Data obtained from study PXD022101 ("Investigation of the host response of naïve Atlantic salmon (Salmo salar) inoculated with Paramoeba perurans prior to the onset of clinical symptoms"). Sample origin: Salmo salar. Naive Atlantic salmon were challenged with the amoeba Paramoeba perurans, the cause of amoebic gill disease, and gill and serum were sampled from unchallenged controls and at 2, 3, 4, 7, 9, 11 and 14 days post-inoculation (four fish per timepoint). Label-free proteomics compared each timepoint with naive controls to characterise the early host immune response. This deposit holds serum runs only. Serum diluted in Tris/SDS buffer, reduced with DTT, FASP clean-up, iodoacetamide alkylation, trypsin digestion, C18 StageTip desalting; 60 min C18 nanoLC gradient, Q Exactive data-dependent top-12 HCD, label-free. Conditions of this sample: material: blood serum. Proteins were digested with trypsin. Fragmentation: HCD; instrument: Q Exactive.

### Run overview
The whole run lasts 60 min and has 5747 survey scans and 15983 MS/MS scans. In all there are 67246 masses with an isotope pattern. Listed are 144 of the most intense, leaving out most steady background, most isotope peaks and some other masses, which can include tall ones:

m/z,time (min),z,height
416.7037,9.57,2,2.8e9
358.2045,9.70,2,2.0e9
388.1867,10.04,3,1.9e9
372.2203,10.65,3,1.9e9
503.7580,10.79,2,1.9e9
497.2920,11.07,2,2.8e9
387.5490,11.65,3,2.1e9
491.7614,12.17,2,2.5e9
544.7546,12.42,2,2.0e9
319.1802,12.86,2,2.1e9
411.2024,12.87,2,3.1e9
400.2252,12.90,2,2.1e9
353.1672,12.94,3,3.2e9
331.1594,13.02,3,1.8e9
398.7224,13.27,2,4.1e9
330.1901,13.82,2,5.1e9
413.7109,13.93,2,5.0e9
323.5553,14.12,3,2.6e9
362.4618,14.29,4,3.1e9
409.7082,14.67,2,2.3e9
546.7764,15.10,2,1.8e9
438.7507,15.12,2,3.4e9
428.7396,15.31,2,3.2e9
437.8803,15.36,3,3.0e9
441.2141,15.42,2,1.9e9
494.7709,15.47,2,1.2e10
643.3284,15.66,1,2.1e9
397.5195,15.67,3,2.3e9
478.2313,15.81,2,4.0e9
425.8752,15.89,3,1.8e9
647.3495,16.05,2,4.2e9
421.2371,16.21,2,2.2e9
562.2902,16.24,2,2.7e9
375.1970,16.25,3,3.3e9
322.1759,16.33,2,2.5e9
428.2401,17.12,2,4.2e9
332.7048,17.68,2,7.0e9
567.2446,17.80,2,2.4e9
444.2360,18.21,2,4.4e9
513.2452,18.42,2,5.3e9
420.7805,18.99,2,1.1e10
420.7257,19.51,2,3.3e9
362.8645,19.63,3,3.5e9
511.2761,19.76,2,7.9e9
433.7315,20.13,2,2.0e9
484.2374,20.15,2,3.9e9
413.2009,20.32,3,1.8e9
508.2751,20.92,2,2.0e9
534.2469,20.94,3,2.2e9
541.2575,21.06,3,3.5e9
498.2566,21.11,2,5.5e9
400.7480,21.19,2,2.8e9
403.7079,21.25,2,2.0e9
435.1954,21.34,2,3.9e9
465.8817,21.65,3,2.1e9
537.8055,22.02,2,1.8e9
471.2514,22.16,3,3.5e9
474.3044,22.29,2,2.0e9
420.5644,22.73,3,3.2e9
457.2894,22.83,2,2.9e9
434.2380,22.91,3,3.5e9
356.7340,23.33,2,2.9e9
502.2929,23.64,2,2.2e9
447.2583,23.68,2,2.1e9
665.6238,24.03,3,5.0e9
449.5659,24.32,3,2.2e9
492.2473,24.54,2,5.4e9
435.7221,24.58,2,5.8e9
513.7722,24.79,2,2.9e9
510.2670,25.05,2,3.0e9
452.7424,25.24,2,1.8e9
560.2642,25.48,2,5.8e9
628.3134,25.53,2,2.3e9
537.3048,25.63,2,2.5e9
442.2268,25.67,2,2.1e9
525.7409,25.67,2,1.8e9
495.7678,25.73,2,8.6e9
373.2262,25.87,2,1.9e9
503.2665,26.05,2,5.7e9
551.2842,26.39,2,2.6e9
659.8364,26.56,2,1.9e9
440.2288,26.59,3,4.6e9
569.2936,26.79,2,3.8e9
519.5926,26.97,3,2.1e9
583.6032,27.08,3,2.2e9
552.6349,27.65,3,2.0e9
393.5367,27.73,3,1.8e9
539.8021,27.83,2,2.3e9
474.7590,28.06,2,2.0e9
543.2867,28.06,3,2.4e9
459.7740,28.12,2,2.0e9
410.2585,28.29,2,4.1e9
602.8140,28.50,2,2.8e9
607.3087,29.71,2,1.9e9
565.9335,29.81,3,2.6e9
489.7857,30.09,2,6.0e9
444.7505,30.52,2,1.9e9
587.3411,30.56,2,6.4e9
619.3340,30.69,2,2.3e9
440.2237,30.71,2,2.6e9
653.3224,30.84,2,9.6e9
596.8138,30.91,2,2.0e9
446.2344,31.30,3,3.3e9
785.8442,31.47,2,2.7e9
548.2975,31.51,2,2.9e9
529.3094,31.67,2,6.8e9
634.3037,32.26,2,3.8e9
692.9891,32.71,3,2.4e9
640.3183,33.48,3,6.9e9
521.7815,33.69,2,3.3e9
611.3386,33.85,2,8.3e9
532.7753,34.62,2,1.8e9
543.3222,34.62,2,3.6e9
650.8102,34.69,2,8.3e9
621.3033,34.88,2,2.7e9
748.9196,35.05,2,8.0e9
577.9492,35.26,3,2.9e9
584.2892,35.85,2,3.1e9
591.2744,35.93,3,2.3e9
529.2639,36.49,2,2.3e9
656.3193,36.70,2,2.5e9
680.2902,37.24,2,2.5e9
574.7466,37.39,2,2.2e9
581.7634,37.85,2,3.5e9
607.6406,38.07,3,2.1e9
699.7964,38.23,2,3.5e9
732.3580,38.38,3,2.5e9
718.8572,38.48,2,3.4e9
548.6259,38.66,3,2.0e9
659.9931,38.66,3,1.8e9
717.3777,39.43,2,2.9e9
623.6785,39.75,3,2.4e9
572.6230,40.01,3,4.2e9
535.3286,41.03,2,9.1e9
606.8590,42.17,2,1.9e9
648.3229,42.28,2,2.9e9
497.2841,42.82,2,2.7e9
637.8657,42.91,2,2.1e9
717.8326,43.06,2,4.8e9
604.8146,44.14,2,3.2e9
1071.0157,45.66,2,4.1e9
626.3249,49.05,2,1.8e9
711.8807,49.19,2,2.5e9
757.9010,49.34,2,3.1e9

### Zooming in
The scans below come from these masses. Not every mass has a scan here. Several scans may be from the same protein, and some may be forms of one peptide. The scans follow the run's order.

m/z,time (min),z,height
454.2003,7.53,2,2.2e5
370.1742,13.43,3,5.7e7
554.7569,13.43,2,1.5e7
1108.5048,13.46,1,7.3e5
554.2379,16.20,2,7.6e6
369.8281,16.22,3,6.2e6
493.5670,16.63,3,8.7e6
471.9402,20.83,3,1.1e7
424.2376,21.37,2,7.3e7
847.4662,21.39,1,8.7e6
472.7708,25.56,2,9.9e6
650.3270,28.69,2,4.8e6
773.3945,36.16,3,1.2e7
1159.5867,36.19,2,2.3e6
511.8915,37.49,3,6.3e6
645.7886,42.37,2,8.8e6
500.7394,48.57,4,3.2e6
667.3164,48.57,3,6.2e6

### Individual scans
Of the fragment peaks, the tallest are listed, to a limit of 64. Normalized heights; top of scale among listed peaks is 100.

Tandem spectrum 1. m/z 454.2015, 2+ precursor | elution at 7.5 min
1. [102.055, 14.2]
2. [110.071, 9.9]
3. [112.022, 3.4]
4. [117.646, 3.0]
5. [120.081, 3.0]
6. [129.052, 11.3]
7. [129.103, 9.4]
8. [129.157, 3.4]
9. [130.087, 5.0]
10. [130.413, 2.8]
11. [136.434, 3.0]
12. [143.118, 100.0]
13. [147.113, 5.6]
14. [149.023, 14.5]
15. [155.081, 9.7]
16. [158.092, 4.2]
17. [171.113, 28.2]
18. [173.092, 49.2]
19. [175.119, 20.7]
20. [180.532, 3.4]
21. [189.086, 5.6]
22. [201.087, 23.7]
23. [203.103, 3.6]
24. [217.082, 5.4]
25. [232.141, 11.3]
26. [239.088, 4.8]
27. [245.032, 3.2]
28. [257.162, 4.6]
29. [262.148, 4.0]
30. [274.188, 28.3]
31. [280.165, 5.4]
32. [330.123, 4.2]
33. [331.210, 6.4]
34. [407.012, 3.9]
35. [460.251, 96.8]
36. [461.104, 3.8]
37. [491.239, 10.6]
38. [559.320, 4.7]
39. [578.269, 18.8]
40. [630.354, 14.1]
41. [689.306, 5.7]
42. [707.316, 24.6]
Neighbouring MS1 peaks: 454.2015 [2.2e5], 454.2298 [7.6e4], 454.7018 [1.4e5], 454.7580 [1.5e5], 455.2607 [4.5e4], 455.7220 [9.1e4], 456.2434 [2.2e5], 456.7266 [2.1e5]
Candidates, best first:
- AEESC(cam)VGR, very strong
Protein: Vitronectin b isoform X1 (vtnb, A0ABM3EP01)
Peaks accounted for:
ion	m/z
imm(E)	102.055
y1-NH3	158.092
a2	173.092
y1	175.119
b2	201.087
y2	232.141
y3	331.210
y4	491.239
y5	578.269
y6-H2O	689.306
y6	707.316

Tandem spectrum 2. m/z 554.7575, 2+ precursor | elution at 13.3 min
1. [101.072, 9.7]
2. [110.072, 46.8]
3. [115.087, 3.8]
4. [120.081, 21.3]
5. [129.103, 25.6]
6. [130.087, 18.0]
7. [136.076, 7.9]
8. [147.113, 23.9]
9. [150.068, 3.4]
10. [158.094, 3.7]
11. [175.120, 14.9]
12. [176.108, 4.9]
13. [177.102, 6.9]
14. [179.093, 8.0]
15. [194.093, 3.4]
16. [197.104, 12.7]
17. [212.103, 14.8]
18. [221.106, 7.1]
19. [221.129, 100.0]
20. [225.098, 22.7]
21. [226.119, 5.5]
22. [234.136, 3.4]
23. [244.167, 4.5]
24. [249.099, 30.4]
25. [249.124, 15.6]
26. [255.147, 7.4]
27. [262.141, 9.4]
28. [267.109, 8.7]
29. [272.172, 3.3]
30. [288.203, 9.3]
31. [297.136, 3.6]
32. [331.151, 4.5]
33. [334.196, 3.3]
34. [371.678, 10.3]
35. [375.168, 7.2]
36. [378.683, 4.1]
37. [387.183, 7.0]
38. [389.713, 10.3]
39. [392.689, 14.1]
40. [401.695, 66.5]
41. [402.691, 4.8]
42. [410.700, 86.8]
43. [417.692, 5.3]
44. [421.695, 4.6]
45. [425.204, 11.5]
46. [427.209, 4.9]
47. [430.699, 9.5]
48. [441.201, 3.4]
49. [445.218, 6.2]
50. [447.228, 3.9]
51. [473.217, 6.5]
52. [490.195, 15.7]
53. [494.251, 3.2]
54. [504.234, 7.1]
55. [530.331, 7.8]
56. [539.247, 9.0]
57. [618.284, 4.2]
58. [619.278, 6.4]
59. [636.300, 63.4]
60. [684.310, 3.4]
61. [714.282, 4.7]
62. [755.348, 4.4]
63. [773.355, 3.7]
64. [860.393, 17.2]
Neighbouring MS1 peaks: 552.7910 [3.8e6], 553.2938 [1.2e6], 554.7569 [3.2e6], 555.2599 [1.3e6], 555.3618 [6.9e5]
Candidates, best first:
- TFSHPNYDK, very strong
Protein: Vitamin K-dependent protein C (proc, A0A1S3LUK3)
Peaks accounted for:
ion	m/z
imm(H)	110.072
imm(F)	120.081
y1-H2O	129.103
y1-NH3	130.087
imm(Y)	136.076
y1	147.113
int(SH-CO)	197.104
int(PN)	212.103
a2	221.129
int(SH)	225.098
b2	249.124
y2	262.141
int(PNY)	375.168
y6²⁺	387.183
y7-H2O²⁺	421.695
y3	425.204
y7²⁺	430.699
a4	445.218
b4	473.217
int(PNYD)	490.195
y8²⁺	504.234
y4	539.247
y5-H2O	618.284
y5-NH3	619.278
y5	636.300
b6	684.310
y6-H2O	755.348
y6	773.355
y7	860.393

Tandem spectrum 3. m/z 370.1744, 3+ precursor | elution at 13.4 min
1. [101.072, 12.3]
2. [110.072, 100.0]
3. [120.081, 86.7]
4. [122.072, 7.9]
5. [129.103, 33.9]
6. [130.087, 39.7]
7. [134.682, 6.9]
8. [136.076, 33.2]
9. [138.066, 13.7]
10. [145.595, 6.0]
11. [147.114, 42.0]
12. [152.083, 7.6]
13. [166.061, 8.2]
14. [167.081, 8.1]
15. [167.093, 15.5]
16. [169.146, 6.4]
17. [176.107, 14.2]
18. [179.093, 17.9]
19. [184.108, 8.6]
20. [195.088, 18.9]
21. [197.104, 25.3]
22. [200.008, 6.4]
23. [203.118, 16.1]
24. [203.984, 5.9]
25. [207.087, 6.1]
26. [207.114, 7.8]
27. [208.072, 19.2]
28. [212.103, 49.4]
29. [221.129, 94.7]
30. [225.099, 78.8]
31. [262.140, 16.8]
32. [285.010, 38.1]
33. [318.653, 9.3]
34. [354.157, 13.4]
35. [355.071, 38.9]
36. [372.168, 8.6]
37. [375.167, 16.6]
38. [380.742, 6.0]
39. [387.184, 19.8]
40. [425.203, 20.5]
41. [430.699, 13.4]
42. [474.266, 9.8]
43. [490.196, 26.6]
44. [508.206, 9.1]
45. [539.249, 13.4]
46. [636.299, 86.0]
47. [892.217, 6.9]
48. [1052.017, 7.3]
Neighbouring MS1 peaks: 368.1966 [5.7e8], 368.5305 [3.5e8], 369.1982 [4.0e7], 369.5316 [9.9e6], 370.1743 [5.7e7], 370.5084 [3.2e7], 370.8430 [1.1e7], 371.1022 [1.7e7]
The same neutral mass as scan 2, in a different charge state and at about the same time. Shared peaks include that scan's y1, y2, y3, y4, y5, y6²⁺ and y7²⁺.
Candidates, best first:
- TFSHPNYDK, very strong
Protein: Vitamin K-dependent protein C (proc, A0A1S3LUK3)
Peaks accounted for:
ion	m/z
imm(H)	110.072
imm(F)	120.081
y1-H2O	129.103
y1-NH3	130.087
imm(Y)	136.076
y1	147.114
int(PN-CO)	184.108
int(SH-CO)	197.104
int(SH-H2O)	207.087
int(PN)	212.103
a2	221.129
int(SH)	225.099
y2	262.140
y5²⁺	318.653
int(FSH-H2O)	354.157
int(FSH)	372.168
int(PNY)	375.167
y6²⁺	387.184
y3	425.203
y7²⁺	430.699
int(PNYD)	490.196
y4	539.249
y5	636.299

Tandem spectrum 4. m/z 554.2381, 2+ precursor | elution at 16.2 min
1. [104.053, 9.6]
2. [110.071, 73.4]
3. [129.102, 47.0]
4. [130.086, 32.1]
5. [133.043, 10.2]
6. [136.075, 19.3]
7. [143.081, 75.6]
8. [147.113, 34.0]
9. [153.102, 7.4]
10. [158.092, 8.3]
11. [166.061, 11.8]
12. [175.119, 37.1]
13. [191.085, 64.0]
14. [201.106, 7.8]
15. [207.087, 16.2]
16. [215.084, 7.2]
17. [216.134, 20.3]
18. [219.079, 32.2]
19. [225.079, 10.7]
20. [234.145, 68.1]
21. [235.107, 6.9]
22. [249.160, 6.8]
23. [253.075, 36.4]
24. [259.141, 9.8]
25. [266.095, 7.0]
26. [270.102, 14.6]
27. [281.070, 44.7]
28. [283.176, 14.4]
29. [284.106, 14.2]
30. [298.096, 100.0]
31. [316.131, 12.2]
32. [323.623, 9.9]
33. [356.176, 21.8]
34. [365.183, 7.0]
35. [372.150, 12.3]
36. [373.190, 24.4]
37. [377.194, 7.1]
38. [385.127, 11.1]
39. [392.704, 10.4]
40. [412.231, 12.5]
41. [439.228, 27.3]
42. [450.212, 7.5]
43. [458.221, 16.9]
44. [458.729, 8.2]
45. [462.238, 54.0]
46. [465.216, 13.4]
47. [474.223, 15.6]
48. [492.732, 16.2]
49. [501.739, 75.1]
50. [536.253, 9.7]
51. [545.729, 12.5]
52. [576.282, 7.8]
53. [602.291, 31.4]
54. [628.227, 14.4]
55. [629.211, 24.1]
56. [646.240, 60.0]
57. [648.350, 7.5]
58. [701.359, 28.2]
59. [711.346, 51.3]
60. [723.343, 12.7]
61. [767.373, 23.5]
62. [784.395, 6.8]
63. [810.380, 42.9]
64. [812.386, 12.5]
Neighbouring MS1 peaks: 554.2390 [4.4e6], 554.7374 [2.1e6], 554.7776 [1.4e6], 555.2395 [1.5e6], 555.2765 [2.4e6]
Candidates, best first:
- C(cam)HSFNPMSK, very strong
Protein: Vitronectin b isoform X1 (vtnb, A0ABM3EP01)
Peaks accounted for:
ion	m/z
imm(M)	104.053
imm(H)	110.071
y1-H2O	129.102
y1-NH3	130.086
a1	133.043
y1	147.113
int(MS-CO)	191.085
y2-H2O	216.134
int(MS)	219.079
y2	234.145
int(SF)	235.107
a2	270.102
b2	298.096
int(PMS)	316.131
b5²⁺	323.623
y3	365.183
b6²⁺	372.150
b3	385.127
y4	462.238
y8-H2O²⁺	465.216
y8²⁺	474.223
p-NH3²⁺	545.729
y5	576.282
b5-H2O	628.227
b5-NH3	629.211
b5	646.240
y6	723.343
y7	810.380

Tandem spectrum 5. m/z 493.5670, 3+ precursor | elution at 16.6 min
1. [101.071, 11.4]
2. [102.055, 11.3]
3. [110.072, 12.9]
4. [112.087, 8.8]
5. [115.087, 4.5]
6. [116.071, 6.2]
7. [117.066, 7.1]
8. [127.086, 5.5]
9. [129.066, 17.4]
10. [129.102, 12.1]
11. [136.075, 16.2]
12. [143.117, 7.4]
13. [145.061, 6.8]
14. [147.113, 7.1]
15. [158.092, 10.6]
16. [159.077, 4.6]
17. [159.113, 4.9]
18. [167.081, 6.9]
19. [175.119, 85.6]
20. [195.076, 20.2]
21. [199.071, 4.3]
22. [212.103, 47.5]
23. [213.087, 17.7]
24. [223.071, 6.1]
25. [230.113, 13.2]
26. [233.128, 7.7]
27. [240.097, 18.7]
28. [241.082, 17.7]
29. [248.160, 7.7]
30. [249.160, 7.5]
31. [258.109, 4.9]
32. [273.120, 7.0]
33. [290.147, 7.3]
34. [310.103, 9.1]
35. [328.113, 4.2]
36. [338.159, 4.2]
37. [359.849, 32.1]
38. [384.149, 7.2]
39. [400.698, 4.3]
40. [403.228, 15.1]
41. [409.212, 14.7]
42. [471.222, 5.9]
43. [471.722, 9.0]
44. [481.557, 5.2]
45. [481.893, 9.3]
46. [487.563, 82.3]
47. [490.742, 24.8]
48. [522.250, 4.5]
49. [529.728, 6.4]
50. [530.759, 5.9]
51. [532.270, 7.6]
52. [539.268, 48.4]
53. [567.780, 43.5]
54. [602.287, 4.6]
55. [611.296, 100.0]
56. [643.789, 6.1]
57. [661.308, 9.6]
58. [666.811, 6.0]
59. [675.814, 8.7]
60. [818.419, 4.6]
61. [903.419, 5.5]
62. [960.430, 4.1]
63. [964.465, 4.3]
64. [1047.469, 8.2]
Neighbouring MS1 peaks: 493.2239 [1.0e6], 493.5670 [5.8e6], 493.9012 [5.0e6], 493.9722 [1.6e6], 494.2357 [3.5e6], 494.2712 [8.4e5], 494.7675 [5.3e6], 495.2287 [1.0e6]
Candidates, best first:
- QESGPYREEIDR, very strong
Protein: Vitronectin b isoform X1 (vtnb, A0ABM3EP01)
Peaks accounted for:
ion	m/z
a1	101.071
imm(E)	102.055
imm(R-NH3)	112.087
int(SG-CO)	117.066
imm(Y)	136.075
int(SG)	145.061
y1-NH3	158.092
y1	175.119
a2	230.113
b2-H2O	240.097
b2-NH3	241.082
b2	258.109
y2-NH3	273.120
y2	290.147
b3-NH3	328.113
b4-H2O	384.149
y6-NH3²⁺	400.698
y3	403.228
y6²⁺	409.212
p-H2O³⁺	487.563
y7²⁺	490.742
b9-H2O²⁺	529.728
y8-NH3²⁺	530.759
y4	532.270
y8²⁺	539.268
y9²⁺	567.780
y10-H2O²⁺	602.287
y10²⁺	611.296
b11-H2O²⁺	643.789
y5	661.308
y11-H2O²⁺	666.811
y11²⁺	675.814

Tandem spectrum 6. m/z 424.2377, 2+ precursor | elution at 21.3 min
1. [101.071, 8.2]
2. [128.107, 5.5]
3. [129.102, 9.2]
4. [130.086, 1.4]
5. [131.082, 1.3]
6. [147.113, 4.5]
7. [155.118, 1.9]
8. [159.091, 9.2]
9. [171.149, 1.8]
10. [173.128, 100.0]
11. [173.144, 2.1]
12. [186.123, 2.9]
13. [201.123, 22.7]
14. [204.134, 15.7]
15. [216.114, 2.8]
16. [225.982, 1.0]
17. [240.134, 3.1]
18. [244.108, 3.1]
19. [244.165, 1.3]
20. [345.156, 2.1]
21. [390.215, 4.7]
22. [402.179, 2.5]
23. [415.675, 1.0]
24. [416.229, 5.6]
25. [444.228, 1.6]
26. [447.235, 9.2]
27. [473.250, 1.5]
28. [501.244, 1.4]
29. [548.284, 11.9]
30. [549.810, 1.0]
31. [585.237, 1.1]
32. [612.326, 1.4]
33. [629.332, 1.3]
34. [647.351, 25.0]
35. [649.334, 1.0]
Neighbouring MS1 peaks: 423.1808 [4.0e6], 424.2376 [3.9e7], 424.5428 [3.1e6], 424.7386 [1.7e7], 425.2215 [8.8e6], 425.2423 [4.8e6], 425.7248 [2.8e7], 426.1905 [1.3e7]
Candidates, best first:
- TVVTGWGK, very strong
Protein: Vitamin K-dependent protein C (proc, A0A1S3LUK3)
Peaks accounted for:
ion	m/z
y1-H2O	129.102
y1-NH3	130.086
y1	147.113
imm(W)	159.091
a2	173.128
y2-H2O	186.123
b2	201.123
y2	204.134
int(GW-CO)	216.114
int(GW)	244.108
int(TGW)	345.156
y3	390.215
int(TGWG)	402.179
y4	447.235
y5	548.284
y6	647.351

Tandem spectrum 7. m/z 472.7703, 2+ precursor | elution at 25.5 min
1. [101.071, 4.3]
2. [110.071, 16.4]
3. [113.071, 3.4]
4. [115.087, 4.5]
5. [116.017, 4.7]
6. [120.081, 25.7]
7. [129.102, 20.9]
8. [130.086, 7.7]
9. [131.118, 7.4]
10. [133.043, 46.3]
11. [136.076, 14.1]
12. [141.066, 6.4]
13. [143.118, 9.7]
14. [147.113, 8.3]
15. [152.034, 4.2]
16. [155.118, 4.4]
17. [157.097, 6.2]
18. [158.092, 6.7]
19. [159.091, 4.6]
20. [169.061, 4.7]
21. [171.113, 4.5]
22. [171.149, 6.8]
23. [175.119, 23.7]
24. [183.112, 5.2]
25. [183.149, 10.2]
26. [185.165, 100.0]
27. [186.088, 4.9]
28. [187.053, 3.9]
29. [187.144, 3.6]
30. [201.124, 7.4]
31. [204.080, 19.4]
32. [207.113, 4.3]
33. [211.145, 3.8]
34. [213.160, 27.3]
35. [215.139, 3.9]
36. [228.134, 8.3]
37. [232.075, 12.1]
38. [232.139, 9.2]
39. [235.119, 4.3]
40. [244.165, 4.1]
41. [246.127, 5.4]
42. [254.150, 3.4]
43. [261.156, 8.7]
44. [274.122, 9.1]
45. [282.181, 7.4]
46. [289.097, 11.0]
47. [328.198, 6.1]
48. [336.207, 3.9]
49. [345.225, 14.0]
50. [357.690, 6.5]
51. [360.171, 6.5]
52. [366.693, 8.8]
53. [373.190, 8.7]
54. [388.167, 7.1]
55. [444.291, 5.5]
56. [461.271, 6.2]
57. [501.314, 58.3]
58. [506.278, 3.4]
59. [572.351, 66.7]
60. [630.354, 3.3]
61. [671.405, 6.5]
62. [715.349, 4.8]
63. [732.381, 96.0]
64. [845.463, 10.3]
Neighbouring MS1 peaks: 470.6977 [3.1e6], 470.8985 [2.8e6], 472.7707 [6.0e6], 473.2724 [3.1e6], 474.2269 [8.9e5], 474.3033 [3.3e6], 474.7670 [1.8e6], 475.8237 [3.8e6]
Candidates, best first:
- VLC(cam)AGVLGR, very strong
Protein: Vitamin K-dependent protein C (proc, A0A1S3LUK3)
Peaks accounted for:
ion	m/z
int(GV-CO)	129.102
imm(C(cam))	133.043
int(LG-CO)	143.118
int(GV)	157.097
y1-NH3	158.092
int(LG)	171.113
y1	175.119
a2	185.165
int(C(cam)A-CO)	204.080
b2	213.160
int(AGV)	228.134
int(C(cam)A)	232.075
y2	232.139
int(LC(cam)-CO)	246.127
int(LC(cam))	274.122
int(C(cam)AG)	289.097
y3-NH3	328.198
y3	345.225
y7²⁺	366.693
b3	373.190
int(C(cam)AGV)	388.167
y4	444.291
y5	501.314
y6	572.351
y7-NH3	715.349
y7	732.381
y8	845.463

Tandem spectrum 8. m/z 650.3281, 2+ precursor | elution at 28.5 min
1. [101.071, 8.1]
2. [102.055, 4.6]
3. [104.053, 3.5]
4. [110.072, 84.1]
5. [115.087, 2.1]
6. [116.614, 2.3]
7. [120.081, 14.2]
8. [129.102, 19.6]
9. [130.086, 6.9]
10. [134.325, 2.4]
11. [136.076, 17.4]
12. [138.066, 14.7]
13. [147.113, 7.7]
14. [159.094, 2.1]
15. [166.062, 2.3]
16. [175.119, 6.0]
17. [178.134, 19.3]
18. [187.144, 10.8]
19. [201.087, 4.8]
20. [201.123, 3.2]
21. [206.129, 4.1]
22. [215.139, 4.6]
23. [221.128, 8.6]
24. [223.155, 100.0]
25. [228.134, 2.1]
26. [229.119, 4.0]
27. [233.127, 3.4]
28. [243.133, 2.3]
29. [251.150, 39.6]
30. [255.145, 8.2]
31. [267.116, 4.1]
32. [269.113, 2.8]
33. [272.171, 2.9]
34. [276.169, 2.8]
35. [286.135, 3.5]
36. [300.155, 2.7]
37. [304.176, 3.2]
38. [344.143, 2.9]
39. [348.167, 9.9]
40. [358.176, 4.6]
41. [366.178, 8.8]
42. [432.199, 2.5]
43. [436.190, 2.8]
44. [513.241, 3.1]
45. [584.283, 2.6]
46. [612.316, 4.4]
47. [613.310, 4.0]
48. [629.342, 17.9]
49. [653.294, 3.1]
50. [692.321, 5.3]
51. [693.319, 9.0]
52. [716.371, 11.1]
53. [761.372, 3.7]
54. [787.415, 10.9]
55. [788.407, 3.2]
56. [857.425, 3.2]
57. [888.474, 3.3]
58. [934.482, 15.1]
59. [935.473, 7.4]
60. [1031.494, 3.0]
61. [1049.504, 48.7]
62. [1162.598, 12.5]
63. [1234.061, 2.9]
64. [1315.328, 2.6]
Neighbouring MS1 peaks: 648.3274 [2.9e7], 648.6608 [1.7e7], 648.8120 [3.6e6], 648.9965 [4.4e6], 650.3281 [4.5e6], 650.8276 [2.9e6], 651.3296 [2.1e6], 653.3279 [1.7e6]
Candidates, best first:
- HIDFASPPYPR, very strong
Protein: Vitronectin b isoform X1 (vtnb, A0ABM3EP01)
Peaks accounted for:
ion	m/z
imm(H)	110.072
imm(F)	120.081
imm(Y)	136.076
y1	175.119
int(ID-CO)	201.123
a2	223.155
int(ID)	229.119
b2	251.150
y2-NH3	255.145
y2	272.171
b3-H2O	348.167
int(PPY)	358.176
b3	366.178
b4	513.241
b5	584.283
y5-NH3	612.316
y5	629.342
y6	716.371
y7	787.415
y8	934.482
y9-H2O	1031.494
y9	1049.504
y10	1162.598

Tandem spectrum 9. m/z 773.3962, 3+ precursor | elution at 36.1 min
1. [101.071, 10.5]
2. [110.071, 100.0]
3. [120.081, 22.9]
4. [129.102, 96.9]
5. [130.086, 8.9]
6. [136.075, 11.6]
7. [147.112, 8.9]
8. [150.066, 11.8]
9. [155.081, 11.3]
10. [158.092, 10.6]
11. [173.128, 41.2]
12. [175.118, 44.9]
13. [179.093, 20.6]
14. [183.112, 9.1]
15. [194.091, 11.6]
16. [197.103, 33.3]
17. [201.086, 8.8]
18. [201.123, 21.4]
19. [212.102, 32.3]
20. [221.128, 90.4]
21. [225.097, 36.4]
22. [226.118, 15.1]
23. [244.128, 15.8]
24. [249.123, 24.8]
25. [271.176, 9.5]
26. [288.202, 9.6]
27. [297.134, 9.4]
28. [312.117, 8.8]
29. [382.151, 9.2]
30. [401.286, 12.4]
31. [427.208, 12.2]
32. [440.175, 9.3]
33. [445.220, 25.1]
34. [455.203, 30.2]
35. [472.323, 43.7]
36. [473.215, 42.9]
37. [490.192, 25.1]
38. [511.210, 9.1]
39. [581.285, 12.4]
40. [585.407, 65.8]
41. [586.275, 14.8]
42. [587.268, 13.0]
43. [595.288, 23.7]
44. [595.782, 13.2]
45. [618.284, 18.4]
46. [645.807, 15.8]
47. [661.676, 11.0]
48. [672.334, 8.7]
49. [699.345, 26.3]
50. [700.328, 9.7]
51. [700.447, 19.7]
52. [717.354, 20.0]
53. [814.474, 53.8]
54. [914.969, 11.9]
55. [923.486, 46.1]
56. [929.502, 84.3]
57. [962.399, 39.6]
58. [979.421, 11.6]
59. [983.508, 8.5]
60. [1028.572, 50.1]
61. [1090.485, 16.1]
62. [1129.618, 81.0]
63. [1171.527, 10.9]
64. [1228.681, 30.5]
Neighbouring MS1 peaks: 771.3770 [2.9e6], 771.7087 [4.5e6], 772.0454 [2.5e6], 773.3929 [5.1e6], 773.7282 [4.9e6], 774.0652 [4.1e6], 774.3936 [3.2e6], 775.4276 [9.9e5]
Candidates, best first:
- TFSHPNYDKVTVDNDIALLR, very strong
Protein: Vitamin K-dependent protein C (proc, A0A1S3LUK3)
Peaks accounted for:
ion	m/z
imm(H)	110.071
imm(F)	120.081
imm(Y)	136.075
y1-NH3	158.092
int(VT-CO)	173.128
y1	175.118
int(VT-H2O)	183.112
int(SH-CO)	197.103
int(VT)	201.123
int(PN)	212.102
a2	221.128
int(SH)	225.097
int(DK)	244.128
b2	249.123
y2-NH3	271.176
y2	288.202
y3	401.286
a4	445.220
b4-H2O	455.203
y4	472.323
b4	473.215
int(PNYD)	490.192
y5	585.407
b10-H2O²⁺	586.275
b10²⁺	595.288
int(PNYDK)	618.284
b11²⁺	645.807
y17³⁺	661.676
int(PNYDKV)	717.354
y7	814.474
y16-NH3²⁺	914.969
y16²⁺	923.486
y8	929.502
b8	962.399
y17-NH3²⁺	983.508
y9	1028.572
b9	1090.485
y10	1129.618
y11	1228.681

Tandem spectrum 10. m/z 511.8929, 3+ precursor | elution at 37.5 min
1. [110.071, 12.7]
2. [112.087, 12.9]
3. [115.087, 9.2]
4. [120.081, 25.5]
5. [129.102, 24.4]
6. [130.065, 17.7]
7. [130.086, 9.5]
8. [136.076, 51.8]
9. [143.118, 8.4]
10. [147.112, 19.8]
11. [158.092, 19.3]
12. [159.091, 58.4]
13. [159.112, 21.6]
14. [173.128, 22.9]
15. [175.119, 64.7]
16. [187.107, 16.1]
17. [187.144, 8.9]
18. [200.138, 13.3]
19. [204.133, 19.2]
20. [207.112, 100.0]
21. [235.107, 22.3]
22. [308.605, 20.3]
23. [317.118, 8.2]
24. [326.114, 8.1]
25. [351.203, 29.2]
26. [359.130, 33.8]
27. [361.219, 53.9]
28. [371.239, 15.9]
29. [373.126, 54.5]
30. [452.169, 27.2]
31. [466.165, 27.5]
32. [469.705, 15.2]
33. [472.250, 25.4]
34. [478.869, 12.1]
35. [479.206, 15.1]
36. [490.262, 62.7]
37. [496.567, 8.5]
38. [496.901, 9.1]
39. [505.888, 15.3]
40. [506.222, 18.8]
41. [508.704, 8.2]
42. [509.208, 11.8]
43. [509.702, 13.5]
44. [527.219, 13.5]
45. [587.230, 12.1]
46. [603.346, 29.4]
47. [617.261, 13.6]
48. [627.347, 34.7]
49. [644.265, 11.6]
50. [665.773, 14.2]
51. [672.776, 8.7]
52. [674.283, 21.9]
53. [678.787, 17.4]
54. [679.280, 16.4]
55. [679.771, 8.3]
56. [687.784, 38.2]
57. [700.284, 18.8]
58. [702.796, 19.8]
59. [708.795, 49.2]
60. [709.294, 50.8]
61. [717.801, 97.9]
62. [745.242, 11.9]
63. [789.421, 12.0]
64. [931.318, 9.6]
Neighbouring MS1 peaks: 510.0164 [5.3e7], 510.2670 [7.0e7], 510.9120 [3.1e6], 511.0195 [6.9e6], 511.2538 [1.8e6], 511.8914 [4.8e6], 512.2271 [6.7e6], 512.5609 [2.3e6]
Candidates, best first:
- VSNYNEWIESVR + a calcium ion in place of two protons (+37.947 Da) (site open), strong
Protein: Vitamin K-dependent protein C (proc, A0A1S3LUK3)
Peaks accounted for:
ion	m/z
imm(R-NH3)	112.087
imm(Y)	136.076
y1-NH3	158.092
imm(W)	159.091
a2	159.112
y1	175.119
b2	187.107
y3	361.219
y7-H2O²⁺	469.705
y4-H2O	472.250
y11³⁺	478.869
y11³⁺+i	479.206
y4	490.262
p-H2O³⁺	505.888
p-NH3³⁺	506.222
y8-NH3²⁺	527.219
y5	603.346
y9²⁺	617.261
y10-NH3²⁺	665.773
y10²⁺	674.283
y11-H2O²⁺	708.795
y11-NH3²⁺	709.294
y11²⁺	717.801
b6	745.242
y6	789.421
b7	931.318

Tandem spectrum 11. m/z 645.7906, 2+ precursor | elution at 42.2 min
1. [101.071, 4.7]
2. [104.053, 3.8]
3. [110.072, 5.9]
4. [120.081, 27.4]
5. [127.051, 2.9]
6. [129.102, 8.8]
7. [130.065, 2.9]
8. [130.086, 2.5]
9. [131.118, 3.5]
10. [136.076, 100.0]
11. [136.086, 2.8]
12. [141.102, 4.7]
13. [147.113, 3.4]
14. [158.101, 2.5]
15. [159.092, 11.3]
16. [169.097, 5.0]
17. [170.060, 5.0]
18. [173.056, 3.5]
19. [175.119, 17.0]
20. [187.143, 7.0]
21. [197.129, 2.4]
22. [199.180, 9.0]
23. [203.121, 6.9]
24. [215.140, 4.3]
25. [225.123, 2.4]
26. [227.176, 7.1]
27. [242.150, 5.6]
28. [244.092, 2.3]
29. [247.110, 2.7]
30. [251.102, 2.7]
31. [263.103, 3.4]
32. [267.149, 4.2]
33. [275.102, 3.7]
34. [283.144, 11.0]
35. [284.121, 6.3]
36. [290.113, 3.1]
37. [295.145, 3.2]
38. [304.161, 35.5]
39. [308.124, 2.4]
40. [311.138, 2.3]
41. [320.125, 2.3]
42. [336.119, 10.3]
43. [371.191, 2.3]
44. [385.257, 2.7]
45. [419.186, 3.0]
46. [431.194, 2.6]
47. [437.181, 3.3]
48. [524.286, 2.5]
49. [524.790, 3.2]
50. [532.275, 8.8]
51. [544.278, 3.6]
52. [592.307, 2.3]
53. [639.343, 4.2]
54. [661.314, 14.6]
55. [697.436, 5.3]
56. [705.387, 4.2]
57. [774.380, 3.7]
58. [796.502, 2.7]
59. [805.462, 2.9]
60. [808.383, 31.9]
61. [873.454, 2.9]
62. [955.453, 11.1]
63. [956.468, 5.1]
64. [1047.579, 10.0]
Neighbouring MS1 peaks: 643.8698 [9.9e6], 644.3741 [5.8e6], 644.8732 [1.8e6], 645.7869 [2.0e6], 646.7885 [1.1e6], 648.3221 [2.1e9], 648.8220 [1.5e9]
Candidates, best first:
- GDYFFELDER, strong
Protein: Vitronectin b isoform X1 (vtnb, A0ABM3EP01)
Peaks accounted for:
ion	m/z
imm(F)	120.081
imm(Y)	136.076
b2	173.056
y1	175.119
int(FF-CO)	267.149
int(YF-CO)	283.144
int(FF)	295.145
y2	304.161
a3	308.124
int(YF)	311.138
b3	336.119
y3	419.186
y4	532.275
y5	661.314
y6	808.383
y7	955.453

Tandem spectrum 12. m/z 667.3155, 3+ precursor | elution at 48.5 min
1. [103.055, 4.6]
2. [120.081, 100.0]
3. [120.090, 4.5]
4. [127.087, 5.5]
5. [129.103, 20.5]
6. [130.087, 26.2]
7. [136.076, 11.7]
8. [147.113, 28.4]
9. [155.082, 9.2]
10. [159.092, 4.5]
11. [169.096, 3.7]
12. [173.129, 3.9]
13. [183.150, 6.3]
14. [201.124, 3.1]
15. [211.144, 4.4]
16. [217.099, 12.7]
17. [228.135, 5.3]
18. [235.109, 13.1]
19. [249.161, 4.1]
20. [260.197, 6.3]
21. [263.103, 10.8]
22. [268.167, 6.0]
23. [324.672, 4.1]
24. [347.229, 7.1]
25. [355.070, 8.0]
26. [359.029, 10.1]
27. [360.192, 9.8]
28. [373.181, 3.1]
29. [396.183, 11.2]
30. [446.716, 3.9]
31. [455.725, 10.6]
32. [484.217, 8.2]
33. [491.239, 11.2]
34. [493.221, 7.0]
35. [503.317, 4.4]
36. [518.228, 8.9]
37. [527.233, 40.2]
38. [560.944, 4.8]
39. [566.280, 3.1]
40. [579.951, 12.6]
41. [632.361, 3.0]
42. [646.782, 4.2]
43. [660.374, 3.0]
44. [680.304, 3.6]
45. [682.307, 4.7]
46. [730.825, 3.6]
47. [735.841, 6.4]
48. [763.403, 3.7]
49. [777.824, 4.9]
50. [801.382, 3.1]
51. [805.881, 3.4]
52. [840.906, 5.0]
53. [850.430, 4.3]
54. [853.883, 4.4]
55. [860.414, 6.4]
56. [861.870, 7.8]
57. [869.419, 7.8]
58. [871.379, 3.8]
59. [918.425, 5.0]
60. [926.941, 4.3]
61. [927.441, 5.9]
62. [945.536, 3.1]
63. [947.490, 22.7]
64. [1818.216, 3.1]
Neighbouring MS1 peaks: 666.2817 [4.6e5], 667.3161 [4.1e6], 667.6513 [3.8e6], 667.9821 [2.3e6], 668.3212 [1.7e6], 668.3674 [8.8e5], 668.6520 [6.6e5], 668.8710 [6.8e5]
Candidates, best first:
- FDGPIISGLDPSMEGVSLK with a calcium ion in place of two protons (+37.947 Da) (unlocalised), strong
Protein: Complement C1q subcomponent subunit B (C1QB, C0HBS7)
Peaks accounted for:
ion	m/z
imm(F)	120.081
int(GP-CO)	127.087
y1-H2O	129.103
y1-NH3	130.087
y1	147.113
int(GP)	155.082
int(IS-CO)	173.129
int(PI-CO)	183.150
int(IS)	201.124
int(PI)	211.144
a2	235.109
y2	260.197
b2	263.103
int(GPI)	268.167
y3	347.229
y5	503.317
y16³⁺	560.944
y17³⁺	579.951
y6	632.361
y14²⁺	735.841
y7	763.403
y16²⁺	840.906
y8	850.430
y17-H2O²⁺	860.414
y17²⁺	869.419
y18-NH3²⁺	918.425
y18²⁺	926.941
y18²⁺+i	927.441
y9	947.490

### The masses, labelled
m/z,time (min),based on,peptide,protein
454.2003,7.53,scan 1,AEESC(cam)VGR,vtnb
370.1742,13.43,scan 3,TFSHPNYDK,proc
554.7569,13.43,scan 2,TFSHPNYDK,proc
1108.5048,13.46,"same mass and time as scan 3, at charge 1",TFSHPNYDK,proc
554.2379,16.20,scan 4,C(cam)HSFNPMSK,vtnb
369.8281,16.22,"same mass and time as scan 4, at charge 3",C(cam)HSFNPMSK,vtnb
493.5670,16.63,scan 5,QESGPYREEIDR,vtnb
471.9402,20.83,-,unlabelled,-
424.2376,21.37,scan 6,TVVTGWGK,proc
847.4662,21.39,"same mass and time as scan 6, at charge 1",TVVTGWGK,proc
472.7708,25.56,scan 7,VLC(cam)AGVLGR,proc
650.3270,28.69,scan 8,HIDFASPPYPR,vtnb
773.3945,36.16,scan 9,TFSHPNYDKVTVDNDIALLR,proc
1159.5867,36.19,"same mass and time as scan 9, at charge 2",TFSHPNYDKVTVDNDIALLR,proc
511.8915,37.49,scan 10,"VSNYNEWIESVR and a calcium ion in place of two protons (+37.947 Da), position not fixed by the fragments",proc
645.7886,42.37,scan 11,GDYFFELDER,vtnb
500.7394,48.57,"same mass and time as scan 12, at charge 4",FDGPIISGLDPSMEGVSLK with a calcium ion in place of two protons (+37.947 Da) (unlocalised),C1QB
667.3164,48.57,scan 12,FDGPIISGLDPSMEGVSLK + a calcium ion in place of two protons (+37.947 Da) (site open),C1QB

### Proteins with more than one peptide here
- Scans 1, 4, 5, 8 and 11: 5 peptides of Vitronectin b isoform X1 (vtnb, A0ABM3EP01). These scans cover residues 18-34, 150-159, 428-438 and 449-460 of its 469 residues.
- Scans 2, 3, 6, 7, 9 and 10: 5 peptides of Vitamin K-dependent protein C (proc, A0A1S3LUK3). These scans cover residues 267-286, 319-326, 363-371 and 416-427 of its 429 residues.